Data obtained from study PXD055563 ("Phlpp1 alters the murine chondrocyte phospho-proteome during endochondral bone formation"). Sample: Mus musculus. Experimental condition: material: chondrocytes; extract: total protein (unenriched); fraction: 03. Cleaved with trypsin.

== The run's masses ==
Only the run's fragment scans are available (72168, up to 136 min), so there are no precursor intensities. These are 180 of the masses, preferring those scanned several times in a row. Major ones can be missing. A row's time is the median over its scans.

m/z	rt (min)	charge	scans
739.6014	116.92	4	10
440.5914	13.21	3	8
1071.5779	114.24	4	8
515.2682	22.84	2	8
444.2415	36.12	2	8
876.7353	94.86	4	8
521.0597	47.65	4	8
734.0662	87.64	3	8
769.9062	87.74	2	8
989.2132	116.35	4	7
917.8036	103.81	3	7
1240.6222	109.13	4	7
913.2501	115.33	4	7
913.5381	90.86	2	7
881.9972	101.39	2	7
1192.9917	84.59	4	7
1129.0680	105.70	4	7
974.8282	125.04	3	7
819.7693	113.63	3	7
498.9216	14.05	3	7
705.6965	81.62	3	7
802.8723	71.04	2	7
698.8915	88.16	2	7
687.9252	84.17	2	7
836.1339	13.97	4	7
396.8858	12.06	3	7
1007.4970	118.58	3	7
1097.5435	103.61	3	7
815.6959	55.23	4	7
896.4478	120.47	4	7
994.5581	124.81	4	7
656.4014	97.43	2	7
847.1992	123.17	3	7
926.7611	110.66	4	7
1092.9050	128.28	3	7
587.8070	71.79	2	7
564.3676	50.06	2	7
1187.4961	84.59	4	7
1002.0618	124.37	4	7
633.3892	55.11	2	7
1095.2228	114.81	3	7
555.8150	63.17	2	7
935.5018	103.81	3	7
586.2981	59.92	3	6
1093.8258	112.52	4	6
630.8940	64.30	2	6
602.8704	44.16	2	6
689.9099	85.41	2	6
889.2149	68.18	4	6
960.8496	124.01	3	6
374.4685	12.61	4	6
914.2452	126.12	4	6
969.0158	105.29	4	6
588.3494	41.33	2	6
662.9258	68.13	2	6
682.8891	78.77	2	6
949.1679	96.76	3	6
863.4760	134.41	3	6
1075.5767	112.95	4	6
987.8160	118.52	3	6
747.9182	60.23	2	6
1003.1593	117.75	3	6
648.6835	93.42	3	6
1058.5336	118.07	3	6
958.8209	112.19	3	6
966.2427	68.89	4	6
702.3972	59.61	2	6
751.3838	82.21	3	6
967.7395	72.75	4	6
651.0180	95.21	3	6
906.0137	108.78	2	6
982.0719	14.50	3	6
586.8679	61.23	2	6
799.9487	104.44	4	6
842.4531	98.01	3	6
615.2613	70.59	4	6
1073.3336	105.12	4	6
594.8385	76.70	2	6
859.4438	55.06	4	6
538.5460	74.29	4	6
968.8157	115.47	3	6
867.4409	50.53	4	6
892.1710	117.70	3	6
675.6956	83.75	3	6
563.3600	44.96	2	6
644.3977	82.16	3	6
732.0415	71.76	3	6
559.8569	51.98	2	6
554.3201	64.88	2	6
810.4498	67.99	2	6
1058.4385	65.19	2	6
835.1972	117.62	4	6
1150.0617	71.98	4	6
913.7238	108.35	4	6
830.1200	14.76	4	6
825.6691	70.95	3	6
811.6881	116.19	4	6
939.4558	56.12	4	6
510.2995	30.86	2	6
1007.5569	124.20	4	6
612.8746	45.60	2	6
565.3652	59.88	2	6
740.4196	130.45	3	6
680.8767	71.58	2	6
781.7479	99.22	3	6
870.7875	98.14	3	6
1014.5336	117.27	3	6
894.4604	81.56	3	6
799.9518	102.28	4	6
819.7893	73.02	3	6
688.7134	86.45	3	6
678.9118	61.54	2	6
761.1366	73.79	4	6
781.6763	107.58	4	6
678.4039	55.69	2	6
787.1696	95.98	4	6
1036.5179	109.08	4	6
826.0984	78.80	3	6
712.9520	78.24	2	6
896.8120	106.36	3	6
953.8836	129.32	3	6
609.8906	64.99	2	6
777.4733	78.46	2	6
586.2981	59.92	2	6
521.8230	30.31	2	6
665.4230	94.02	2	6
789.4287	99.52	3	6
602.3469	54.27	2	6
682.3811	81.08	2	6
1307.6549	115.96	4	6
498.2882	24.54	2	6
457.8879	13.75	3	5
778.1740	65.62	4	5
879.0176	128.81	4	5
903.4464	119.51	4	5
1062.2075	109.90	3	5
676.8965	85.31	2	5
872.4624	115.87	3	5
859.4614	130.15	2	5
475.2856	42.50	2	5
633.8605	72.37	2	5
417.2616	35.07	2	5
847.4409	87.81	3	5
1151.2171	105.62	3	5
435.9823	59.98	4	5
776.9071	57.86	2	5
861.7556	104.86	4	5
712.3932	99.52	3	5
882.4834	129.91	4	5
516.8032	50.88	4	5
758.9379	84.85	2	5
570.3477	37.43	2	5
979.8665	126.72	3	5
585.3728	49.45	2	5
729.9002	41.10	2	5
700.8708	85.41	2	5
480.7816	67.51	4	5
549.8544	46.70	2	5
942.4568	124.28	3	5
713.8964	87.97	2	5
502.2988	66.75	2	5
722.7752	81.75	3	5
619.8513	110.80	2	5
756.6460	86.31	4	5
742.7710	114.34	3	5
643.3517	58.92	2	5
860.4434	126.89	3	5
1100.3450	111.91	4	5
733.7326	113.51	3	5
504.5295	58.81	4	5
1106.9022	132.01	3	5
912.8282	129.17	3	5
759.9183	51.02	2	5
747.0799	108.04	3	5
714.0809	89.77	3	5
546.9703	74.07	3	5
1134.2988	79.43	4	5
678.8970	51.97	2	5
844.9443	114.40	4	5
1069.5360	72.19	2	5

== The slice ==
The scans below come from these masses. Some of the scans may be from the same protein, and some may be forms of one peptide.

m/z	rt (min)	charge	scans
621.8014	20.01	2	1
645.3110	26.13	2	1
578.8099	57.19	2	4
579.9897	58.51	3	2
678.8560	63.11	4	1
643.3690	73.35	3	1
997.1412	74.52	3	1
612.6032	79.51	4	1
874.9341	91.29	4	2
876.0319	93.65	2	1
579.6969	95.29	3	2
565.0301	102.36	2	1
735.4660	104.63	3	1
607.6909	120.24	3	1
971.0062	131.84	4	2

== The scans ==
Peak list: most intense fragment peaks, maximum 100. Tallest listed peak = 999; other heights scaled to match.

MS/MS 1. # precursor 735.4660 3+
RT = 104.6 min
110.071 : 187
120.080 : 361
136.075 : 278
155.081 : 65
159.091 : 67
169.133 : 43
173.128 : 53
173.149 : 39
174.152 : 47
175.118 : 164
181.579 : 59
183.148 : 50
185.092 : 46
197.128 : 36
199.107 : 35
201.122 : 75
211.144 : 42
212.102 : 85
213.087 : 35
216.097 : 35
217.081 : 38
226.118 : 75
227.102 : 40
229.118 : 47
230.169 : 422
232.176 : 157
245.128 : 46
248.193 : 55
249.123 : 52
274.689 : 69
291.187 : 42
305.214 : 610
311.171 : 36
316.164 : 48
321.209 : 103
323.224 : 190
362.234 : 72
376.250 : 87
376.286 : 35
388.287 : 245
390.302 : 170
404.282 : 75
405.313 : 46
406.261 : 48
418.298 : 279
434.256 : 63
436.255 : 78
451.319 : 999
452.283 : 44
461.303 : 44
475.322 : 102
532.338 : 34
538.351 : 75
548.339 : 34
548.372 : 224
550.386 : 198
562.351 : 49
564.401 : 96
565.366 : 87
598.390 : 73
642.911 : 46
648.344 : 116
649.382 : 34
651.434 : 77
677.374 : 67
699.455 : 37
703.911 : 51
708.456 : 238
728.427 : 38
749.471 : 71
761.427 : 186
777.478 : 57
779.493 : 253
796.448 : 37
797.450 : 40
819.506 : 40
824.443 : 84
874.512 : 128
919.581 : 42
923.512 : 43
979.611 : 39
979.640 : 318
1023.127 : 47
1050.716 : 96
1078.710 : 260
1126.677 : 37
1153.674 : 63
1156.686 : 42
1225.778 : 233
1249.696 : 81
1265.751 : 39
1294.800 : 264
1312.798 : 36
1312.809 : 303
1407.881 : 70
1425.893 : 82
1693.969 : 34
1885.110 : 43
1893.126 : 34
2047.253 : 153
Peaks accounted for:
451.319,y1
550.386,y2
651.434,y3
708.456,y4
779.493,y5
979.611,y7
1126.677,y8
418.298,b1
979.640,b3
1078.710,b4
1225.778,b5
1312.809,b6
1425.893,b7
777.478,b9 2+
1294.800,b6-H2O
1407.881,b7-H2O
390.302,a1
1050.716,a4
120.080,immonium F
305.214,intact tag
Hits:
1. (+304.21)-LK(+304.21)EVFSIAGTVK(+304.21), 0.99
Source protein: Myelin expression factor 2 (Myef2, Q8C854)

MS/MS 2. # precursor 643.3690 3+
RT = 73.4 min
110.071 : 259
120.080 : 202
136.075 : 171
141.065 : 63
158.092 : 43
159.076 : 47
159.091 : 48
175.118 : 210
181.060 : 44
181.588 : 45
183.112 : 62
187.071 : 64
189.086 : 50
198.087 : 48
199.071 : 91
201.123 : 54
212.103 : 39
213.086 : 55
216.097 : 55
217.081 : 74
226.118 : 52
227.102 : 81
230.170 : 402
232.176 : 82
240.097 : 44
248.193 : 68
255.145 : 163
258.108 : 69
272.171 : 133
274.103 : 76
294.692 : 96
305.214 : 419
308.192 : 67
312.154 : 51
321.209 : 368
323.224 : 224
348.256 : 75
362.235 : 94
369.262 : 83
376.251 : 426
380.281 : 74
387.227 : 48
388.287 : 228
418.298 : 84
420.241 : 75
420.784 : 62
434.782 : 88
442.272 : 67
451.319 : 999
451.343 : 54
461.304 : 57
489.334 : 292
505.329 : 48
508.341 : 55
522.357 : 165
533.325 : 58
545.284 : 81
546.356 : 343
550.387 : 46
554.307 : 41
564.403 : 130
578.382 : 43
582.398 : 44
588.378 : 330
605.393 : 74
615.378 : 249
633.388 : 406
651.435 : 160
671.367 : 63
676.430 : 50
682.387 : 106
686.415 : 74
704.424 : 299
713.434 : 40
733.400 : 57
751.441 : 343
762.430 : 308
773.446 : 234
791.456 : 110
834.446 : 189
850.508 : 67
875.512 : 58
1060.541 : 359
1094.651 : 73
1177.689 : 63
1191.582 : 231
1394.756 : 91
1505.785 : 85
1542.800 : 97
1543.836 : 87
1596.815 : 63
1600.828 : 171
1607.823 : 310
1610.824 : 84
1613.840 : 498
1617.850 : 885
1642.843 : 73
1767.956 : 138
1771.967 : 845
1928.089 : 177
Peaks accounted for:
175.118,y1
272.171,y2
733.400,y6
834.446,y7
1060.541,y9
1191.582,y10
369.262,b1 2+
434.782,b2 2+
1094.651,b4
1543.836,b8
158.092,y1-NH3
255.145,y2-NH3
1177.689,b5-H2O
1928.089,prec
120.080,immonium F
305.214,intact tag
Hits:
1. (+304.21)-K(+304.21)MPETFSNLPR, 0.90
Source protein: NEDD4 family-interacting protein 1 (Ndfip1, Q8R0W6)
Likely also present: (+304.21)-AIGSASEGAQSSLQEVYHK(+304.21), charge 4, m/z 643.35; its peaks: y1 451.319, b2 489.334, b3 546.356, y2 588.378, b4 633.388, b5 704.424, y3 751.441, b6 791.456, y4 850.508, y9 1394.756

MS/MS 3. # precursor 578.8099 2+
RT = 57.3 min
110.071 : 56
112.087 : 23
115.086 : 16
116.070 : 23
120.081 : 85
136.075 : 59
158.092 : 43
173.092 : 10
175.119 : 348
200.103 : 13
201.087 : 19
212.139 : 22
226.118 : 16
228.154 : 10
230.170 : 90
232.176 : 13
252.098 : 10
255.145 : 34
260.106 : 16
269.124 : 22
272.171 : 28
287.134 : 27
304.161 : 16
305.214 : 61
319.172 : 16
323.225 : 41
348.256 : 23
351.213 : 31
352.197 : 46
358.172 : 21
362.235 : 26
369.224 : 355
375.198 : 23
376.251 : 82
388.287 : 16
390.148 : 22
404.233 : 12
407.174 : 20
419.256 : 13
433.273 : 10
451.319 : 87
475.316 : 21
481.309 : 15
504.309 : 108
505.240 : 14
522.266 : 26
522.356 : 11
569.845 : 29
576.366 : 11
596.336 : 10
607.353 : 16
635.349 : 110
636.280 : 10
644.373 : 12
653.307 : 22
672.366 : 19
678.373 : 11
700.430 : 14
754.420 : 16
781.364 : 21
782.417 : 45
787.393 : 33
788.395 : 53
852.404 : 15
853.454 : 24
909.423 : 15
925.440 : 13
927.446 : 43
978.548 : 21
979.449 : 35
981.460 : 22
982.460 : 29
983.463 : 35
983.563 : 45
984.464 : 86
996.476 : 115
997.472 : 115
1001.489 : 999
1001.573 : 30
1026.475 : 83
Peaks accounted for:
175.119,y1
304.161,y2
375.198,y3
522.266,y4
653.307,y5
781.364,y6
376.251,b1
504.309,b2
635.349,b3
782.417,b4
853.454,b5
158.092,y1-NH3
287.134,y2-NH3
358.172,y3-NH3
505.240,y4-NH3
636.280,y5-NH3
348.256,a1
607.353,a3
754.420,a4
407.174,internal QMF
112.087,immonium R-NH3
120.081,immonium F
305.214,intact tag
Hits:
1. (+304.21)-AQMFAER, 0.99
Source protein: Probable ATP-dependent RNA helicase DDX27 (Ddx27, Q921N6)

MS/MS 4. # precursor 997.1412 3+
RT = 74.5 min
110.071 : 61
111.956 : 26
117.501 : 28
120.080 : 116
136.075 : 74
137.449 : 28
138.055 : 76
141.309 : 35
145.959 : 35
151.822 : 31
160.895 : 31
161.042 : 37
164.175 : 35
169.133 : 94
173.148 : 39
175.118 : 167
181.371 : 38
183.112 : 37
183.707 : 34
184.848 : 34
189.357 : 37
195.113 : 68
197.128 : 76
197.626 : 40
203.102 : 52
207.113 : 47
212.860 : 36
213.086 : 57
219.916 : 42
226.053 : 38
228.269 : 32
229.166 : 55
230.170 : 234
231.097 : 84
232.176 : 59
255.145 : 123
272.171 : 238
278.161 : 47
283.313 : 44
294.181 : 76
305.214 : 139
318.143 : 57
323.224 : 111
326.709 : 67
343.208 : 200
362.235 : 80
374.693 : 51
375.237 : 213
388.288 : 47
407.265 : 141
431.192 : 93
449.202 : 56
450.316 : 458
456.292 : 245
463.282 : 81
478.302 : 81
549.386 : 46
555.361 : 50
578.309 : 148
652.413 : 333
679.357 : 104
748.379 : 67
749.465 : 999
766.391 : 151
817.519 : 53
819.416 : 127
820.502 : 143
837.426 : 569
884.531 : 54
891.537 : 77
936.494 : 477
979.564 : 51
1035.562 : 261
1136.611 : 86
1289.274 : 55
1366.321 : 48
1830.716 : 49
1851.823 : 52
Peaks accounted for:
175.118,y1
272.171,y2
343.208,y3
456.292,y4
555.361,y5
652.413,y6
326.709,y6 2+
749.465,y7
375.237,y7 2+
820.502,y8
891.537,y9
362.235,b1
578.309,b3
679.357,b4
766.391,b5
837.426,b6
936.494,b7
1035.562,b8
1136.611,b9
255.145,y2-NH3
748.379,b5-H2O
819.416,b6-H2O
169.133,internal PV-CO
195.113,internal PP
197.128,internal PV
203.102,internal ET-CO
213.086,internal ET-H2O
231.097,internal ET
294.181,internal PPV
407.265,internal PPVI
478.302,internal PPVIA
305.214,intact tag
Hits:
1. (+304.21)-GSETSAVVTEEDDDDEDAAPPVIAPR, 0.99
Source protein: Serine/threonine-protein kinase PAK 2 (Pak2, Q8CIN4)

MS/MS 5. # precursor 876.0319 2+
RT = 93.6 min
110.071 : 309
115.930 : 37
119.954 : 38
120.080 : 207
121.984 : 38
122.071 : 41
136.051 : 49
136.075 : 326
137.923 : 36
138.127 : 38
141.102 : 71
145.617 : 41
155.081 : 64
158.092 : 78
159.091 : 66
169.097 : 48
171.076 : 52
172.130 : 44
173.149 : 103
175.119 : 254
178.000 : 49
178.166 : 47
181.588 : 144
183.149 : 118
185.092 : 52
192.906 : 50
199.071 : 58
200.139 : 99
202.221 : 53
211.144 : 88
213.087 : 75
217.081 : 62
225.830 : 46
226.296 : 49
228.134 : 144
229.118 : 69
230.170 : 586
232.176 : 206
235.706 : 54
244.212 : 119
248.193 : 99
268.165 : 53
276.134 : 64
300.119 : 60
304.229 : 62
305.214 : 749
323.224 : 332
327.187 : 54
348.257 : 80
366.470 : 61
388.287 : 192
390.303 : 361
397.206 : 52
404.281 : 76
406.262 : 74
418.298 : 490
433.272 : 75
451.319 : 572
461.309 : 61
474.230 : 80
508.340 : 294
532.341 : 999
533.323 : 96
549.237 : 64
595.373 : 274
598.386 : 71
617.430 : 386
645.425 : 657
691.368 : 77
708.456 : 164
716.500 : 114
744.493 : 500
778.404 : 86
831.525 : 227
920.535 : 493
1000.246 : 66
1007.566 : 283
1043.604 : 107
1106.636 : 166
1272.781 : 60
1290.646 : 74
Peaks accounted for:
451.319,y1
508.340,y2
595.373,y3
708.456,y4
920.535,y6
1007.566,y7
1106.636,y8
418.298,b1
532.341,b2
645.425,b3
744.493,b4
831.525,b5
1043.604,b7
390.303,a1
617.430,a3
716.500,a4
185.092,internal SP
200.139,internal NI-CO
213.087,internal PD
228.134,internal NI
229.118,internal DL
300.119,internal SPD
305.214,intact tag
Hits:
1. (+304.21)-LNIVSPDLSGK(+304.21), 0.99
Source protein: Endoglin (Eng, Q63961)

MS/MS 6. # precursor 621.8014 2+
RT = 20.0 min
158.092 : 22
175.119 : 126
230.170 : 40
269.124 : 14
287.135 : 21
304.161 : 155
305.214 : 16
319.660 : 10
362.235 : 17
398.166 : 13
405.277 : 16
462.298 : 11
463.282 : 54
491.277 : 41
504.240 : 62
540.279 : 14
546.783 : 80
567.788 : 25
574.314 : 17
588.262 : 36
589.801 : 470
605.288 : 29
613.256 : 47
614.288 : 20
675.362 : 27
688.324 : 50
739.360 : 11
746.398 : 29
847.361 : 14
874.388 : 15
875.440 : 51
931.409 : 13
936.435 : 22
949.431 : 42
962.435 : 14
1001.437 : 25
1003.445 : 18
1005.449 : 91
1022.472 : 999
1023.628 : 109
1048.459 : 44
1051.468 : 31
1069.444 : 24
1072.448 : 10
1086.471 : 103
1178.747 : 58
Peaks accounted for:
175.119,y1
304.161,y2
504.240,y4
605.288,y5
362.235,b1
491.277,b2
739.360,b4
158.092,y1-NH3
287.135,y2-NH3
588.262,y5-NH3
688.324,y6-CH4SO
574.314,b3-CH4SO
675.362,b4-CH4SO
746.398,b5-CH4SO
875.440,b6-CH4SO
463.282,a2
589.801,prec-CH4SO 2+
305.214,intact tag
Hits:
1. (+304.21)-GEM(+15.99)TAEER, 0.99
Source protein: Probable ATP-dependent RNA helicase DDX27 (Ddx27, Q921N6)

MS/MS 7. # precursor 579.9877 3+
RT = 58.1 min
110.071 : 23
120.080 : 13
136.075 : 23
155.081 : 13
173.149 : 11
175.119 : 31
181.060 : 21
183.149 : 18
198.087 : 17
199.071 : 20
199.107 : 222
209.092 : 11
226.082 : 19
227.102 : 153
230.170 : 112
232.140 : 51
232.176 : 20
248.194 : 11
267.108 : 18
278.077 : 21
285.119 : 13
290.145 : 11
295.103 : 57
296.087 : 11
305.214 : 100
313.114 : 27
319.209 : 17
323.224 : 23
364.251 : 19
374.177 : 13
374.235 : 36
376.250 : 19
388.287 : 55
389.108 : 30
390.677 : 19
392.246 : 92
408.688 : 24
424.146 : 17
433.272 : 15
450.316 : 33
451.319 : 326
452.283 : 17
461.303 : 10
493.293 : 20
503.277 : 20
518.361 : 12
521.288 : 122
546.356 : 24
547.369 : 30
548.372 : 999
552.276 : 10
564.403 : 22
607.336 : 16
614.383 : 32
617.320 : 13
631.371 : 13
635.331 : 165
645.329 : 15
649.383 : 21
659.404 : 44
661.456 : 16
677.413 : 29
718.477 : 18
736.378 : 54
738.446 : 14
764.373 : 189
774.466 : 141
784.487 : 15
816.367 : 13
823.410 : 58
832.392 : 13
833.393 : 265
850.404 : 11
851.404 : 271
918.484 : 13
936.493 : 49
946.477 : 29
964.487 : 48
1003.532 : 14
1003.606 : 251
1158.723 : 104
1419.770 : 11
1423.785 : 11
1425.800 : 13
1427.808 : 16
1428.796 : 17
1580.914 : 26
Peaks accounted for:
451.319,y1
548.372,y2
677.413,y3
774.466,y4
392.246,b1
521.288,b2
635.331,b3
764.373,b4
851.404,b5
964.487,b6
659.404,y3-H2O
503.277,b2-H2O
617.320,b3-H2O
833.393,b5-H2O
946.477,b6-H2O
364.251,a1
493.293,a2
607.336,a3
736.378,a4
823.410,a5
936.493,a6
199.107,internal PE-CO
209.092,internal PE-H2O
227.102,internal PE
305.214,intact tag
Hits:
1. (+304.21)-SENESLPEPK(+304.21), 0.99
Source protein: MICOS complex subunit Mic27 (Apool, Q78IK4)

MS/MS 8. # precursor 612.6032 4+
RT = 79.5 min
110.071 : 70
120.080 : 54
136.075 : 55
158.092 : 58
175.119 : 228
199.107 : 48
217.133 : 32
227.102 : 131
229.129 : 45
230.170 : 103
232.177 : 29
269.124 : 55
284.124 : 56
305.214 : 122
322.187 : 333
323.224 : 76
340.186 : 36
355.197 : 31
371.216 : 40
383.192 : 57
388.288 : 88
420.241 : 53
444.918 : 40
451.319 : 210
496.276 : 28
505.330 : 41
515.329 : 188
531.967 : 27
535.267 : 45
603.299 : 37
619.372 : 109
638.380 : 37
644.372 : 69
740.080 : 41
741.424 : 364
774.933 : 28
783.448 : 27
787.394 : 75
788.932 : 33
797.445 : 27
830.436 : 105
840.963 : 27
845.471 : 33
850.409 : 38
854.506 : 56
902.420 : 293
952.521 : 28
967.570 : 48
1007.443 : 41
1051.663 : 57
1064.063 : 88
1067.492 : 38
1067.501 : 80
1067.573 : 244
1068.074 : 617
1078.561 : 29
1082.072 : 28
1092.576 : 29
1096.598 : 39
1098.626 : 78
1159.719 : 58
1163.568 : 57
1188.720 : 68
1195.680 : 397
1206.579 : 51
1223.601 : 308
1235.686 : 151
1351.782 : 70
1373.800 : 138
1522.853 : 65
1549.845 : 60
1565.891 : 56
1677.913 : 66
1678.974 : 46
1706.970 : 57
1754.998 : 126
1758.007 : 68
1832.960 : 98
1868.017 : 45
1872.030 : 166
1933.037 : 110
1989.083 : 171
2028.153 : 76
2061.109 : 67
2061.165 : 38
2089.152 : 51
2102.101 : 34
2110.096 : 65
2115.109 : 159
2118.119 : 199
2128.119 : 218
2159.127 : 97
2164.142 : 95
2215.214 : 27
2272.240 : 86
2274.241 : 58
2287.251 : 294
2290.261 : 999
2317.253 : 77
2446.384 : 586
Peaks accounted for:
175.119,y1
515.329,y5
644.372,y6
741.424,y7
371.216,y7 2+
854.506,y8
1098.626,y10
1195.680,y11
1351.782,y12
638.380,y14 3+
2028.153,y15
420.241,b1
535.267,b2
967.570,b3
797.445,b8 2+
531.967,b8 3+
1706.970,b9
2089.152,b13
158.092,y1-NH3
229.129,y2-NH3
1235.686,b5-NH3
788.932,b8-NH3 2+
845.471,b9-NH3 2+
1678.974,a9
2061.165,a13
284.124,internal PEG
340.186,internal IPE
383.192,internal PEGV
496.276,internal PEGVI
120.080,immonium F
305.214,intact tag
Hits:
1. (+304.21)-DDK(+304.21)ERPPFIPEGVIAR, 0.99
Source protein: GTP-binding protein 4 (Gtpbp4, Q99ME9)

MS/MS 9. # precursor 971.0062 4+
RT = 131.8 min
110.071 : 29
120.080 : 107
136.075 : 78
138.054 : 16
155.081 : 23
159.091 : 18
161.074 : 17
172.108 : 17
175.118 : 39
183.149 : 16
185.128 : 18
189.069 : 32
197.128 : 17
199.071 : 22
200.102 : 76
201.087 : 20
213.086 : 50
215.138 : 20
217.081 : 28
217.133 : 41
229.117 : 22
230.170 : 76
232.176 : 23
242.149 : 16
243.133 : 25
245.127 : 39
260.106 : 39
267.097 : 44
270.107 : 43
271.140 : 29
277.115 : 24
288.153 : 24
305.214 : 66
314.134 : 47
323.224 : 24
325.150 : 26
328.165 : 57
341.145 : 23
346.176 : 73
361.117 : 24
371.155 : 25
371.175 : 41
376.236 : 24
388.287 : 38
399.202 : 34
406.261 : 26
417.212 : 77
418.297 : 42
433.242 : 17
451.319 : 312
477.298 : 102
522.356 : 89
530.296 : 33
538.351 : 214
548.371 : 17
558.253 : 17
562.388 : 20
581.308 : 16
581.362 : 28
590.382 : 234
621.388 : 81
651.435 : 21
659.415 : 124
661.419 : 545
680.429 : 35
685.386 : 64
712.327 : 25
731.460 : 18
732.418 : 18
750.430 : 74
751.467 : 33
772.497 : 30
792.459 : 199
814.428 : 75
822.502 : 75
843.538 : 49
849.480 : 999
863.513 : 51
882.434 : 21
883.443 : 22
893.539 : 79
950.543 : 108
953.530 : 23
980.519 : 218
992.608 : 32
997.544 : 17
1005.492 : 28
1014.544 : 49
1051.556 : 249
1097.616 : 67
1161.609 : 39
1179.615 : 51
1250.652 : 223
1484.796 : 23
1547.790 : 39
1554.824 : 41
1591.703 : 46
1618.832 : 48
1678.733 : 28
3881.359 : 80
Peaks accounted for:
451.319,y1
538.351,y2
685.386,y3
814.428,y4
1014.544,y6
1161.609,y7
581.308,y7 2+
1547.790,y11
1618.832,y12
406.261,b1
477.298,b2
590.382,b3
661.419,b4
792.459,b5
849.480,b6
980.519,b7
1051.556,b8
1179.615,b9
1250.652,b10
621.388,y3-CH4SO
750.430,y4-CH4SO
399.202,y4-NH3 2+
863.513,y5-CH4SO
950.543,y6-CH4SO
1097.616,y7-CH4SO
1554.824,y12-CH4SO
562.388,a3
155.081,internal GP
161.074,internal MG-CO
172.108,internal AQ-CO
185.128,internal AI
189.069,internal MG
199.071,internal DT-H2O
200.102,internal AQ
213.086,internal PD
215.138,internal EI-CO
217.081,internal DT
217.133,internal PF-CO
242.149,internal ALG
243.133,internal EI
245.127,internal PF
260.106,internal AMG
270.107,internal GPD
271.140,internal AQA
314.134,internal PDT
328.165,internal TPF-H2O
346.176,internal TPF
371.155,internal GPDT
417.212,internal PFTA
433.242,internal FTAI
530.296,internal PFTAI
558.253,internal PDTPF
120.080,immonium F
305.214,intact tag
Hits:
1. (+304.21)-TAIAMGMAQALGPDTPFTAIAGSEIFSLEM(+15.99)SK(+304.21), 0.99
Source protein: RuvB-like 2 (Ruvbl2, Q9WTM5)

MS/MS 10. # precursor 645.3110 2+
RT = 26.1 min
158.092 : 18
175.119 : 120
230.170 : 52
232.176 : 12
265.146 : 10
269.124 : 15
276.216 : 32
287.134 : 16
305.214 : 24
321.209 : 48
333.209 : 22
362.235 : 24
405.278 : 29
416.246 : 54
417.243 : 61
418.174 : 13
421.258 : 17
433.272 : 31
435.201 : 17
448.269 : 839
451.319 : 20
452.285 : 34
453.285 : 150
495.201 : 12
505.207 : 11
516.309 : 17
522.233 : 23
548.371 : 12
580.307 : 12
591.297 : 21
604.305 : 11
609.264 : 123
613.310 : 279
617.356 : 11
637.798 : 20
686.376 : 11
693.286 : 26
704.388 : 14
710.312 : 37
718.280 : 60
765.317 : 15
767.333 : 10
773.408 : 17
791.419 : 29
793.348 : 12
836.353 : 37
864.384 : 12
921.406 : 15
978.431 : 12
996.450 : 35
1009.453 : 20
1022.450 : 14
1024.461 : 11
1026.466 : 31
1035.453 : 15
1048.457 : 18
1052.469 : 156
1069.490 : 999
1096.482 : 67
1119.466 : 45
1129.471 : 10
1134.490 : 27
Peaks accounted for:
175.119,y1
435.201,y3
522.233,y4
609.264,y5
710.312,y6
362.235,b1
433.272,b2
580.307,b3
158.092,y1-NH3
287.134,y2-NH3
418.174,y3-NH3
505.207,y4-NH3
693.286,y6-NH3
793.348,y7-CH4SO
864.384,y8-CH4SO
516.309,b3-CH4SO
617.356,b4-CH4SO
704.388,b5-CH4SO
791.419,b6-CH4SO
405.278,a2
613.310,prec-CH4SO 2+
305.214,intact tag
Hits:
1. (+304.21)-GAM(+15.99)TSSMER, 0.90
Source protein: Myelin expression factor 2 (Myef2, Q8C854)

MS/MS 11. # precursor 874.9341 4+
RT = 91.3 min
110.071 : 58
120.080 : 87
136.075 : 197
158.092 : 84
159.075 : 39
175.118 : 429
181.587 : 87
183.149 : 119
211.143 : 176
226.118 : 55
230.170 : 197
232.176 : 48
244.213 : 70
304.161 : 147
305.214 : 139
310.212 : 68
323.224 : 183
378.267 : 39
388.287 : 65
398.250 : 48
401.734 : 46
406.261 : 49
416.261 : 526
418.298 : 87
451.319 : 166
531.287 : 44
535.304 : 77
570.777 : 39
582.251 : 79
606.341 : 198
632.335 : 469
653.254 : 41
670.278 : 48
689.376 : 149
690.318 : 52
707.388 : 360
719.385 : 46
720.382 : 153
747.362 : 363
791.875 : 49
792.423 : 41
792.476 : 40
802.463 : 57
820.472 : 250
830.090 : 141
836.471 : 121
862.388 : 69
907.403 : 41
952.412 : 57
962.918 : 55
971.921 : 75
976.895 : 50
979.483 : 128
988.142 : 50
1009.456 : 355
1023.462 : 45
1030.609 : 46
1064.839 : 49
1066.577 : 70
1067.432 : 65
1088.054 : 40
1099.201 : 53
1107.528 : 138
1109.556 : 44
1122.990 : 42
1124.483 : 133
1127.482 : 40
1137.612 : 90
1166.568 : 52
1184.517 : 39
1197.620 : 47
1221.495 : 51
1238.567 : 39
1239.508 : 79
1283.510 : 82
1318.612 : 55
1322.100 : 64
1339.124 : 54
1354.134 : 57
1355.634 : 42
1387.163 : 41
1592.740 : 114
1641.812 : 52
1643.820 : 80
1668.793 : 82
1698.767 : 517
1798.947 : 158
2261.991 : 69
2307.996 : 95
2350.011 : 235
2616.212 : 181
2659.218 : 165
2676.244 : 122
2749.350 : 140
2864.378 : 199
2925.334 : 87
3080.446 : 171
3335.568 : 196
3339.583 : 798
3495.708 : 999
Peaks accounted for:
175.118,y1
416.261,y3
531.287,y4
632.335,y5
747.362,y6
862.388,y7
1009.456,y8
1124.483,y9
1239.508,y10
1698.767,y14
907.403,y15 2+
971.921,y16 2+
1184.517,y20 2+
1339.124,y23 2+
988.142,y26 3+
406.261,b1
535.304,b2
606.341,b3
707.388,b4
820.472,b5
1030.609,b7
1798.947,b14
830.090,b20 3+
158.092,y1-NH3
398.250,y3-H2O
1221.495,y10-H2O
962.918,y16-H2O 2+
1127.482,y19-NH3 2+
2350.011,y20-H2O
2659.218,y23-H2O
1387.163,y24-NH3 2+
689.376,b4-H2O
802.463,b5-H2O
378.267,a1
792.476,a5
183.149,internal IP-CO
211.143,internal IP
310.212,internal PLV
670.278,internal PGRDED
120.080,immonium F
305.214,intact tag
Hits:
1. (+304.21)-TEATIPLVPGRDEDFVGRDDFDDTDQLR, 0.99
Source protein: NEDD4 family-interacting protein 1 (Ndfip1, Q8R0W6)

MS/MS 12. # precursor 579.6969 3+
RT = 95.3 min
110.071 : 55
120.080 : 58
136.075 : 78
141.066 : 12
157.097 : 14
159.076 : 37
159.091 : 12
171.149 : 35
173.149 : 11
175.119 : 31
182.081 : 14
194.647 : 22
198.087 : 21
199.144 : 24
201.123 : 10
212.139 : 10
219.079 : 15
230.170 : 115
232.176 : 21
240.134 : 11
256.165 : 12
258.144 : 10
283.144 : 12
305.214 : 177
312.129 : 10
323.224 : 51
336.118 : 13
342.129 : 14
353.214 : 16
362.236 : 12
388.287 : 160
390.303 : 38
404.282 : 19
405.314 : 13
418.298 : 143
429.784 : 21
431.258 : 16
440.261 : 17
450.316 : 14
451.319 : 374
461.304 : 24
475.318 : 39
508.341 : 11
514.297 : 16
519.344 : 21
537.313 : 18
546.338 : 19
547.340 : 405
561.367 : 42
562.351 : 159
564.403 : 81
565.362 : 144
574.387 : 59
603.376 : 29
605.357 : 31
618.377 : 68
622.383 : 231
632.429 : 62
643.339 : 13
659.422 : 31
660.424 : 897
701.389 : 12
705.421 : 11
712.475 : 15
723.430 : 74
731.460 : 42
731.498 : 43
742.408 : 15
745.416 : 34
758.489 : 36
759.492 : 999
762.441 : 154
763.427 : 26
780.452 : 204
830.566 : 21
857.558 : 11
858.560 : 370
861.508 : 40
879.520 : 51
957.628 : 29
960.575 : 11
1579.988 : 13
Peaks accounted for:
451.319,y1
565.362,y2
622.383,y3
723.430,y4
780.452,y5
879.520,y6
440.261,y6 2+
418.298,b1
547.340,b2
660.424,b3
759.492,b4
858.560,b5
957.628,b6
605.357,y3-NH3
705.421,y4-H2O
353.214,y4-H2O 2+
762.441,y5-H2O
763.427,y5-NH3
861.508,y6-H2O
431.258,y6-H2O 2+
960.575,y7-H2O
390.303,a1
519.344,a2
632.429,a3
731.498,a4
830.566,a5
141.066,internal GT-H2O
157.097,internal VG
159.076,internal GT
171.149,internal VV-CO
199.144,internal VV
240.134,internal VGT-H2O
256.165,internal VVG
258.144,internal VGT
305.214,intact tag
Hits:
1. (+304.21)-IEIVVVGTGNK(+304.21), 0.99
Source protein: NADH dehydrogenase [ubiquinone] 1 alpha subcomplex assembly factor 3 (Ndufaf3, Q9JKL4)

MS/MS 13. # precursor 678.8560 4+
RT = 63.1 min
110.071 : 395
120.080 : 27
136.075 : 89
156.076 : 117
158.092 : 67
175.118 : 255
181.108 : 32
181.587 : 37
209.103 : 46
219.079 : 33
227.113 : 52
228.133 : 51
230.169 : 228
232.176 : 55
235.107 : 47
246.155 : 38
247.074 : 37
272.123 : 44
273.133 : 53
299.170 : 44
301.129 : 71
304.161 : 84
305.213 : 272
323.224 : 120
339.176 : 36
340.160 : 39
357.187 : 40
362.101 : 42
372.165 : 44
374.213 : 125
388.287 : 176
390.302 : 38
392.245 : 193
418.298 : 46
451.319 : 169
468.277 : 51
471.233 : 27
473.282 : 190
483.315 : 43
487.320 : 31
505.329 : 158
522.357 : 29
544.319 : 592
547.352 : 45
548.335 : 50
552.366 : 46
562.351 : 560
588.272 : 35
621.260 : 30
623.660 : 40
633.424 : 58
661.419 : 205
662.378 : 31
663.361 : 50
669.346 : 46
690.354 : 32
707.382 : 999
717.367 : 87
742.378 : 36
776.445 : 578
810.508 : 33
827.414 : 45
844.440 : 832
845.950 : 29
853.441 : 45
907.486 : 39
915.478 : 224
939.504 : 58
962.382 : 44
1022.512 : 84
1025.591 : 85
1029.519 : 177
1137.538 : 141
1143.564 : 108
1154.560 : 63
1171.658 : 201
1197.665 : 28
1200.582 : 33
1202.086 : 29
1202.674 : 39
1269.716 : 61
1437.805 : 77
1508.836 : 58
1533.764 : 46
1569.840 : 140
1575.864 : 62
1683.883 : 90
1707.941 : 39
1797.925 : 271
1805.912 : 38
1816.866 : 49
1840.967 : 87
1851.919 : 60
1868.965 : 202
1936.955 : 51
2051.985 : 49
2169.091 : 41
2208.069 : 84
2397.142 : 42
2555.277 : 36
Peaks accounted for:
175.118,y1
246.155,y2
374.213,y3
473.282,y4
544.319,y5
707.382,y6
844.440,y7
915.478,y8
1029.519,y9
1143.564,y10
1575.864,y11
845.950,y12 2+
1805.912,y13
1936.955,y14
2051.985,y15
2208.069,y17
392.245,b1
505.329,b2
562.351,b3
661.419,b4
776.445,b5
907.486,b6
1022.512,b7
1137.538,b8
1569.840,b9
1683.883,b10
1797.925,b11
1868.965,b12
669.346,b13 3+
2169.091,b14
158.092,y1-NH3
357.187,y3-NH3
690.354,y6-NH3
827.414,y7-NH3
487.320,b2-H2O
633.424,a4
1840.967,a12
181.108,internal AH-CO
209.103,internal AH
219.079,internal DM-CO
228.133,internal VQ
235.107,internal YA
247.074,internal DM
272.123,internal GVD
273.133,internal HY-CO
299.170,internal AVQ
301.129,internal HY
362.101,internal DMD
372.165,internal AHY
471.233,internal HYAV
547.352,internal K(+304.21)N
548.335,internal DK(+304.21)
662.378,internal DK(+304.21)N
663.361,internal DDK(+304.21)
110.071,immonium H
136.075,immonium Y
305.213,intact tag
Hits:
1. (+304.21)-SLGVDMDDK(+304.21)NNAHYAVQAR, 0.99
Source protein: GTP-binding protein 4 (Gtpbp4, Q99ME9)

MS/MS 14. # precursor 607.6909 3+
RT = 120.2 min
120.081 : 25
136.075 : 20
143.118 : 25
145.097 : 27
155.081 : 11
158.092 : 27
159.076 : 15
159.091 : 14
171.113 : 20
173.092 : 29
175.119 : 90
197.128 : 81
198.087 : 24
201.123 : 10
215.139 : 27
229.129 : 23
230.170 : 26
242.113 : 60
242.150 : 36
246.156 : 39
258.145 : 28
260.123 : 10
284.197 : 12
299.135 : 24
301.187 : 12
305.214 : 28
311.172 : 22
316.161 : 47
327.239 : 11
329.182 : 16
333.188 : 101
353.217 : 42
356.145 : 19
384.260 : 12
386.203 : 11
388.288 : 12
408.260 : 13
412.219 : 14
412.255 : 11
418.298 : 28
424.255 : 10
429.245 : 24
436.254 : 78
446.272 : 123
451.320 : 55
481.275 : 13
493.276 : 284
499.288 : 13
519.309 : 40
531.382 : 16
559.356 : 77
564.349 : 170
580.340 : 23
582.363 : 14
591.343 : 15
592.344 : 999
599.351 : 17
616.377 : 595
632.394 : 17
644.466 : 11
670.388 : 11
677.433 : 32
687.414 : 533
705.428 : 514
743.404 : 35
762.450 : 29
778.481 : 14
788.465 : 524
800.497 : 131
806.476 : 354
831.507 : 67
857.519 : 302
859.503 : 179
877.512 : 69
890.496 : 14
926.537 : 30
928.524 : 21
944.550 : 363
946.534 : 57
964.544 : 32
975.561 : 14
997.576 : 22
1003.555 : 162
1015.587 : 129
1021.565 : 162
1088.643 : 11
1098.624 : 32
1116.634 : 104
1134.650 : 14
Peaks accounted for:
175.119,y1
246.156,y2
333.188,y3
446.272,y4
559.356,y5
616.377,y6
687.414,y7
800.497,y8
857.519,y9
944.550,y10
1015.587,y11
1116.634,y12
436.254,b1
493.276,b2
592.344,b3
705.428,b4
806.476,b5
877.512,b6
964.544,b7
1021.565,b8
1134.650,b9
158.092,y1-NH3
229.129,y2-NH3
316.161,y3-NH3
429.245,y4-NH3
599.351,y6-NH3
670.388,y7-NH3
926.537,y10-H2O
997.576,y11-H2O
499.288,y11-H2O 2+
1098.624,y12-H2O
788.465,b5-H2O
859.503,b6-H2O
946.534,b7-H2O
1003.555,b8-H2O
408.260,a1
564.349,a3
677.433,a4
778.481,a5
143.118,internal GL-CO
145.097,internal TA-CO
155.081,internal TA-H2O
159.076,internal AS
171.113,internal GL
173.092,internal TA
197.128,internal IT-H2O
201.123,internal LS
215.139,internal IT
242.113,internal TAS-H2O
242.150,internal GLA
258.145,internal SGL
260.123,internal TAS
284.197,internal GLL
329.182,internal ASGL
305.214,intact tag
Hits:
1. (+304.21)-MGVITASGLAGLLSAR, 0.99
Source protein: MICOS complex subunit Mic27 (Apool, Q78IK4)

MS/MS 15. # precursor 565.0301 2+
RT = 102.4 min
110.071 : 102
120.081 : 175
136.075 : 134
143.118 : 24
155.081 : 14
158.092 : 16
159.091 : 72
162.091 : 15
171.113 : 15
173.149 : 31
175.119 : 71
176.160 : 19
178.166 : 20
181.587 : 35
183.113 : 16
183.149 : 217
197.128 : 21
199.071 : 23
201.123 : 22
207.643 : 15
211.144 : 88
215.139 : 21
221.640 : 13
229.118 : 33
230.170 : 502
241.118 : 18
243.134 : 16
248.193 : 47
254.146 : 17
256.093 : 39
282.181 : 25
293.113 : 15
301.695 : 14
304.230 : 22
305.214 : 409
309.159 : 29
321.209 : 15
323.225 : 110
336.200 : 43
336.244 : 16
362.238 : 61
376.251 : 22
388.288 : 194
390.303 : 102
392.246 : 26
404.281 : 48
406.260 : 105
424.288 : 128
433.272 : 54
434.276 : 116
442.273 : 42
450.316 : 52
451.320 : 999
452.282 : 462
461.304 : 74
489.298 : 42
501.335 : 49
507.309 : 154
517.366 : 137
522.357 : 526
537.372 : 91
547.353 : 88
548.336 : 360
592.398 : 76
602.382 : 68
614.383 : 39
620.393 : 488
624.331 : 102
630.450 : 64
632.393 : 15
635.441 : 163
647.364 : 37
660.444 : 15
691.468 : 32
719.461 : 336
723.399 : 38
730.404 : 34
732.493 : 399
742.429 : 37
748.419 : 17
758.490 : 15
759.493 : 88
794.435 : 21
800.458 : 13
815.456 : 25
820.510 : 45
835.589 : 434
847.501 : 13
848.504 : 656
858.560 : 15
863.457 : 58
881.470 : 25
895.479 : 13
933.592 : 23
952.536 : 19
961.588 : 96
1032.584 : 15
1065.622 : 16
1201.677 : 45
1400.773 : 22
Peaks accounted for: no ion series assigned
Hits: no reliable match

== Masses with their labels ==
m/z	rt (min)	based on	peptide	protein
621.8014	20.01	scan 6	(+304.21)-GEM(+15.99)TAEER	Ddx27
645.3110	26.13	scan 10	(+304.21)-GAM(+15.99)TSSMER	Myef2
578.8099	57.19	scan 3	(+304.21)-AQMFAER	Ddx27
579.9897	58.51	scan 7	(+304.21)-SENESLPEPK(+304.21)	Apool
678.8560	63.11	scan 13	(+304.21)-SLGVDMDDK(+304.21)NNAHYAVQAR	Gtpbp4
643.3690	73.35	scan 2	(+304.21)-K(+304.21)MPETFSNLPR	Ndfip1
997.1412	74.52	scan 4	(+304.21)-GSETSAVVTEEDDDDEDAAPPVIAPR	Pak2
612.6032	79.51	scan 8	(+304.21)-DDK(+304.21)ERPPFIPEGVIAR	Gtpbp4
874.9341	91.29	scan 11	(+304.21)-TEATIPLVPGRDEDFVGRDDFDDTDQLR	Ndfip1
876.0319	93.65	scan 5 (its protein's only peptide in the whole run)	(+304.21)-LNIVSPDLSGK(+304.21)	Eng (rests on one peptide)
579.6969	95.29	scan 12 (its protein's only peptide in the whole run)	(+304.21)-IEIVVVGTGNK(+304.21)	Ndufaf3 (rests on one peptide)
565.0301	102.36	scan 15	not assigned	-
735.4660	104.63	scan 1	(+304.21)-LK(+304.21)EVFSIAGTVK(+304.21)	Myef2
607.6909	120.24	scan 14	(+304.21)-MGVITASGLAGLLSAR	Apool
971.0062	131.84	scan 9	(+304.21)-TAIAMGMAQALGPDTPFTAIAGSEIFSLEM(+15.99)SK(+304.21)	Ruvbl2

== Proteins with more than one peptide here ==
- Scans 1 and 10: 2 peptides of Myelin expression factor 2 (Myef2, Q8C854). These scans cover residues 240-251 and 398-406 of its 591 residues.
- Scans 2 and 11: 2 peptides of NEDD4 family-interacting protein 1 (Ndfip1, Q8R0W6). These scans cover residues 84-111 and 204-214 of its 221 residues.
- Scans 3 and 6: 2 peptides of Probable ATP-dependent RNA helicase DDX27 (Ddx27, Q921N6). These scans cover residues 658-665 and 673-679 of its 760 residues.
- Scans 7 and 14: 2 peptides of MICOS complex subunit Mic27 (Apool, Q78IK4). These scans cover residues 115-130 and 187-196 of its 265 residues.
- Scans 8 and 13: 2 peptides of GTP-binding protein 4 (Gtpbp4, Q99ME9). These scans cover residues 369-384 and 526-544 of its 634 residues.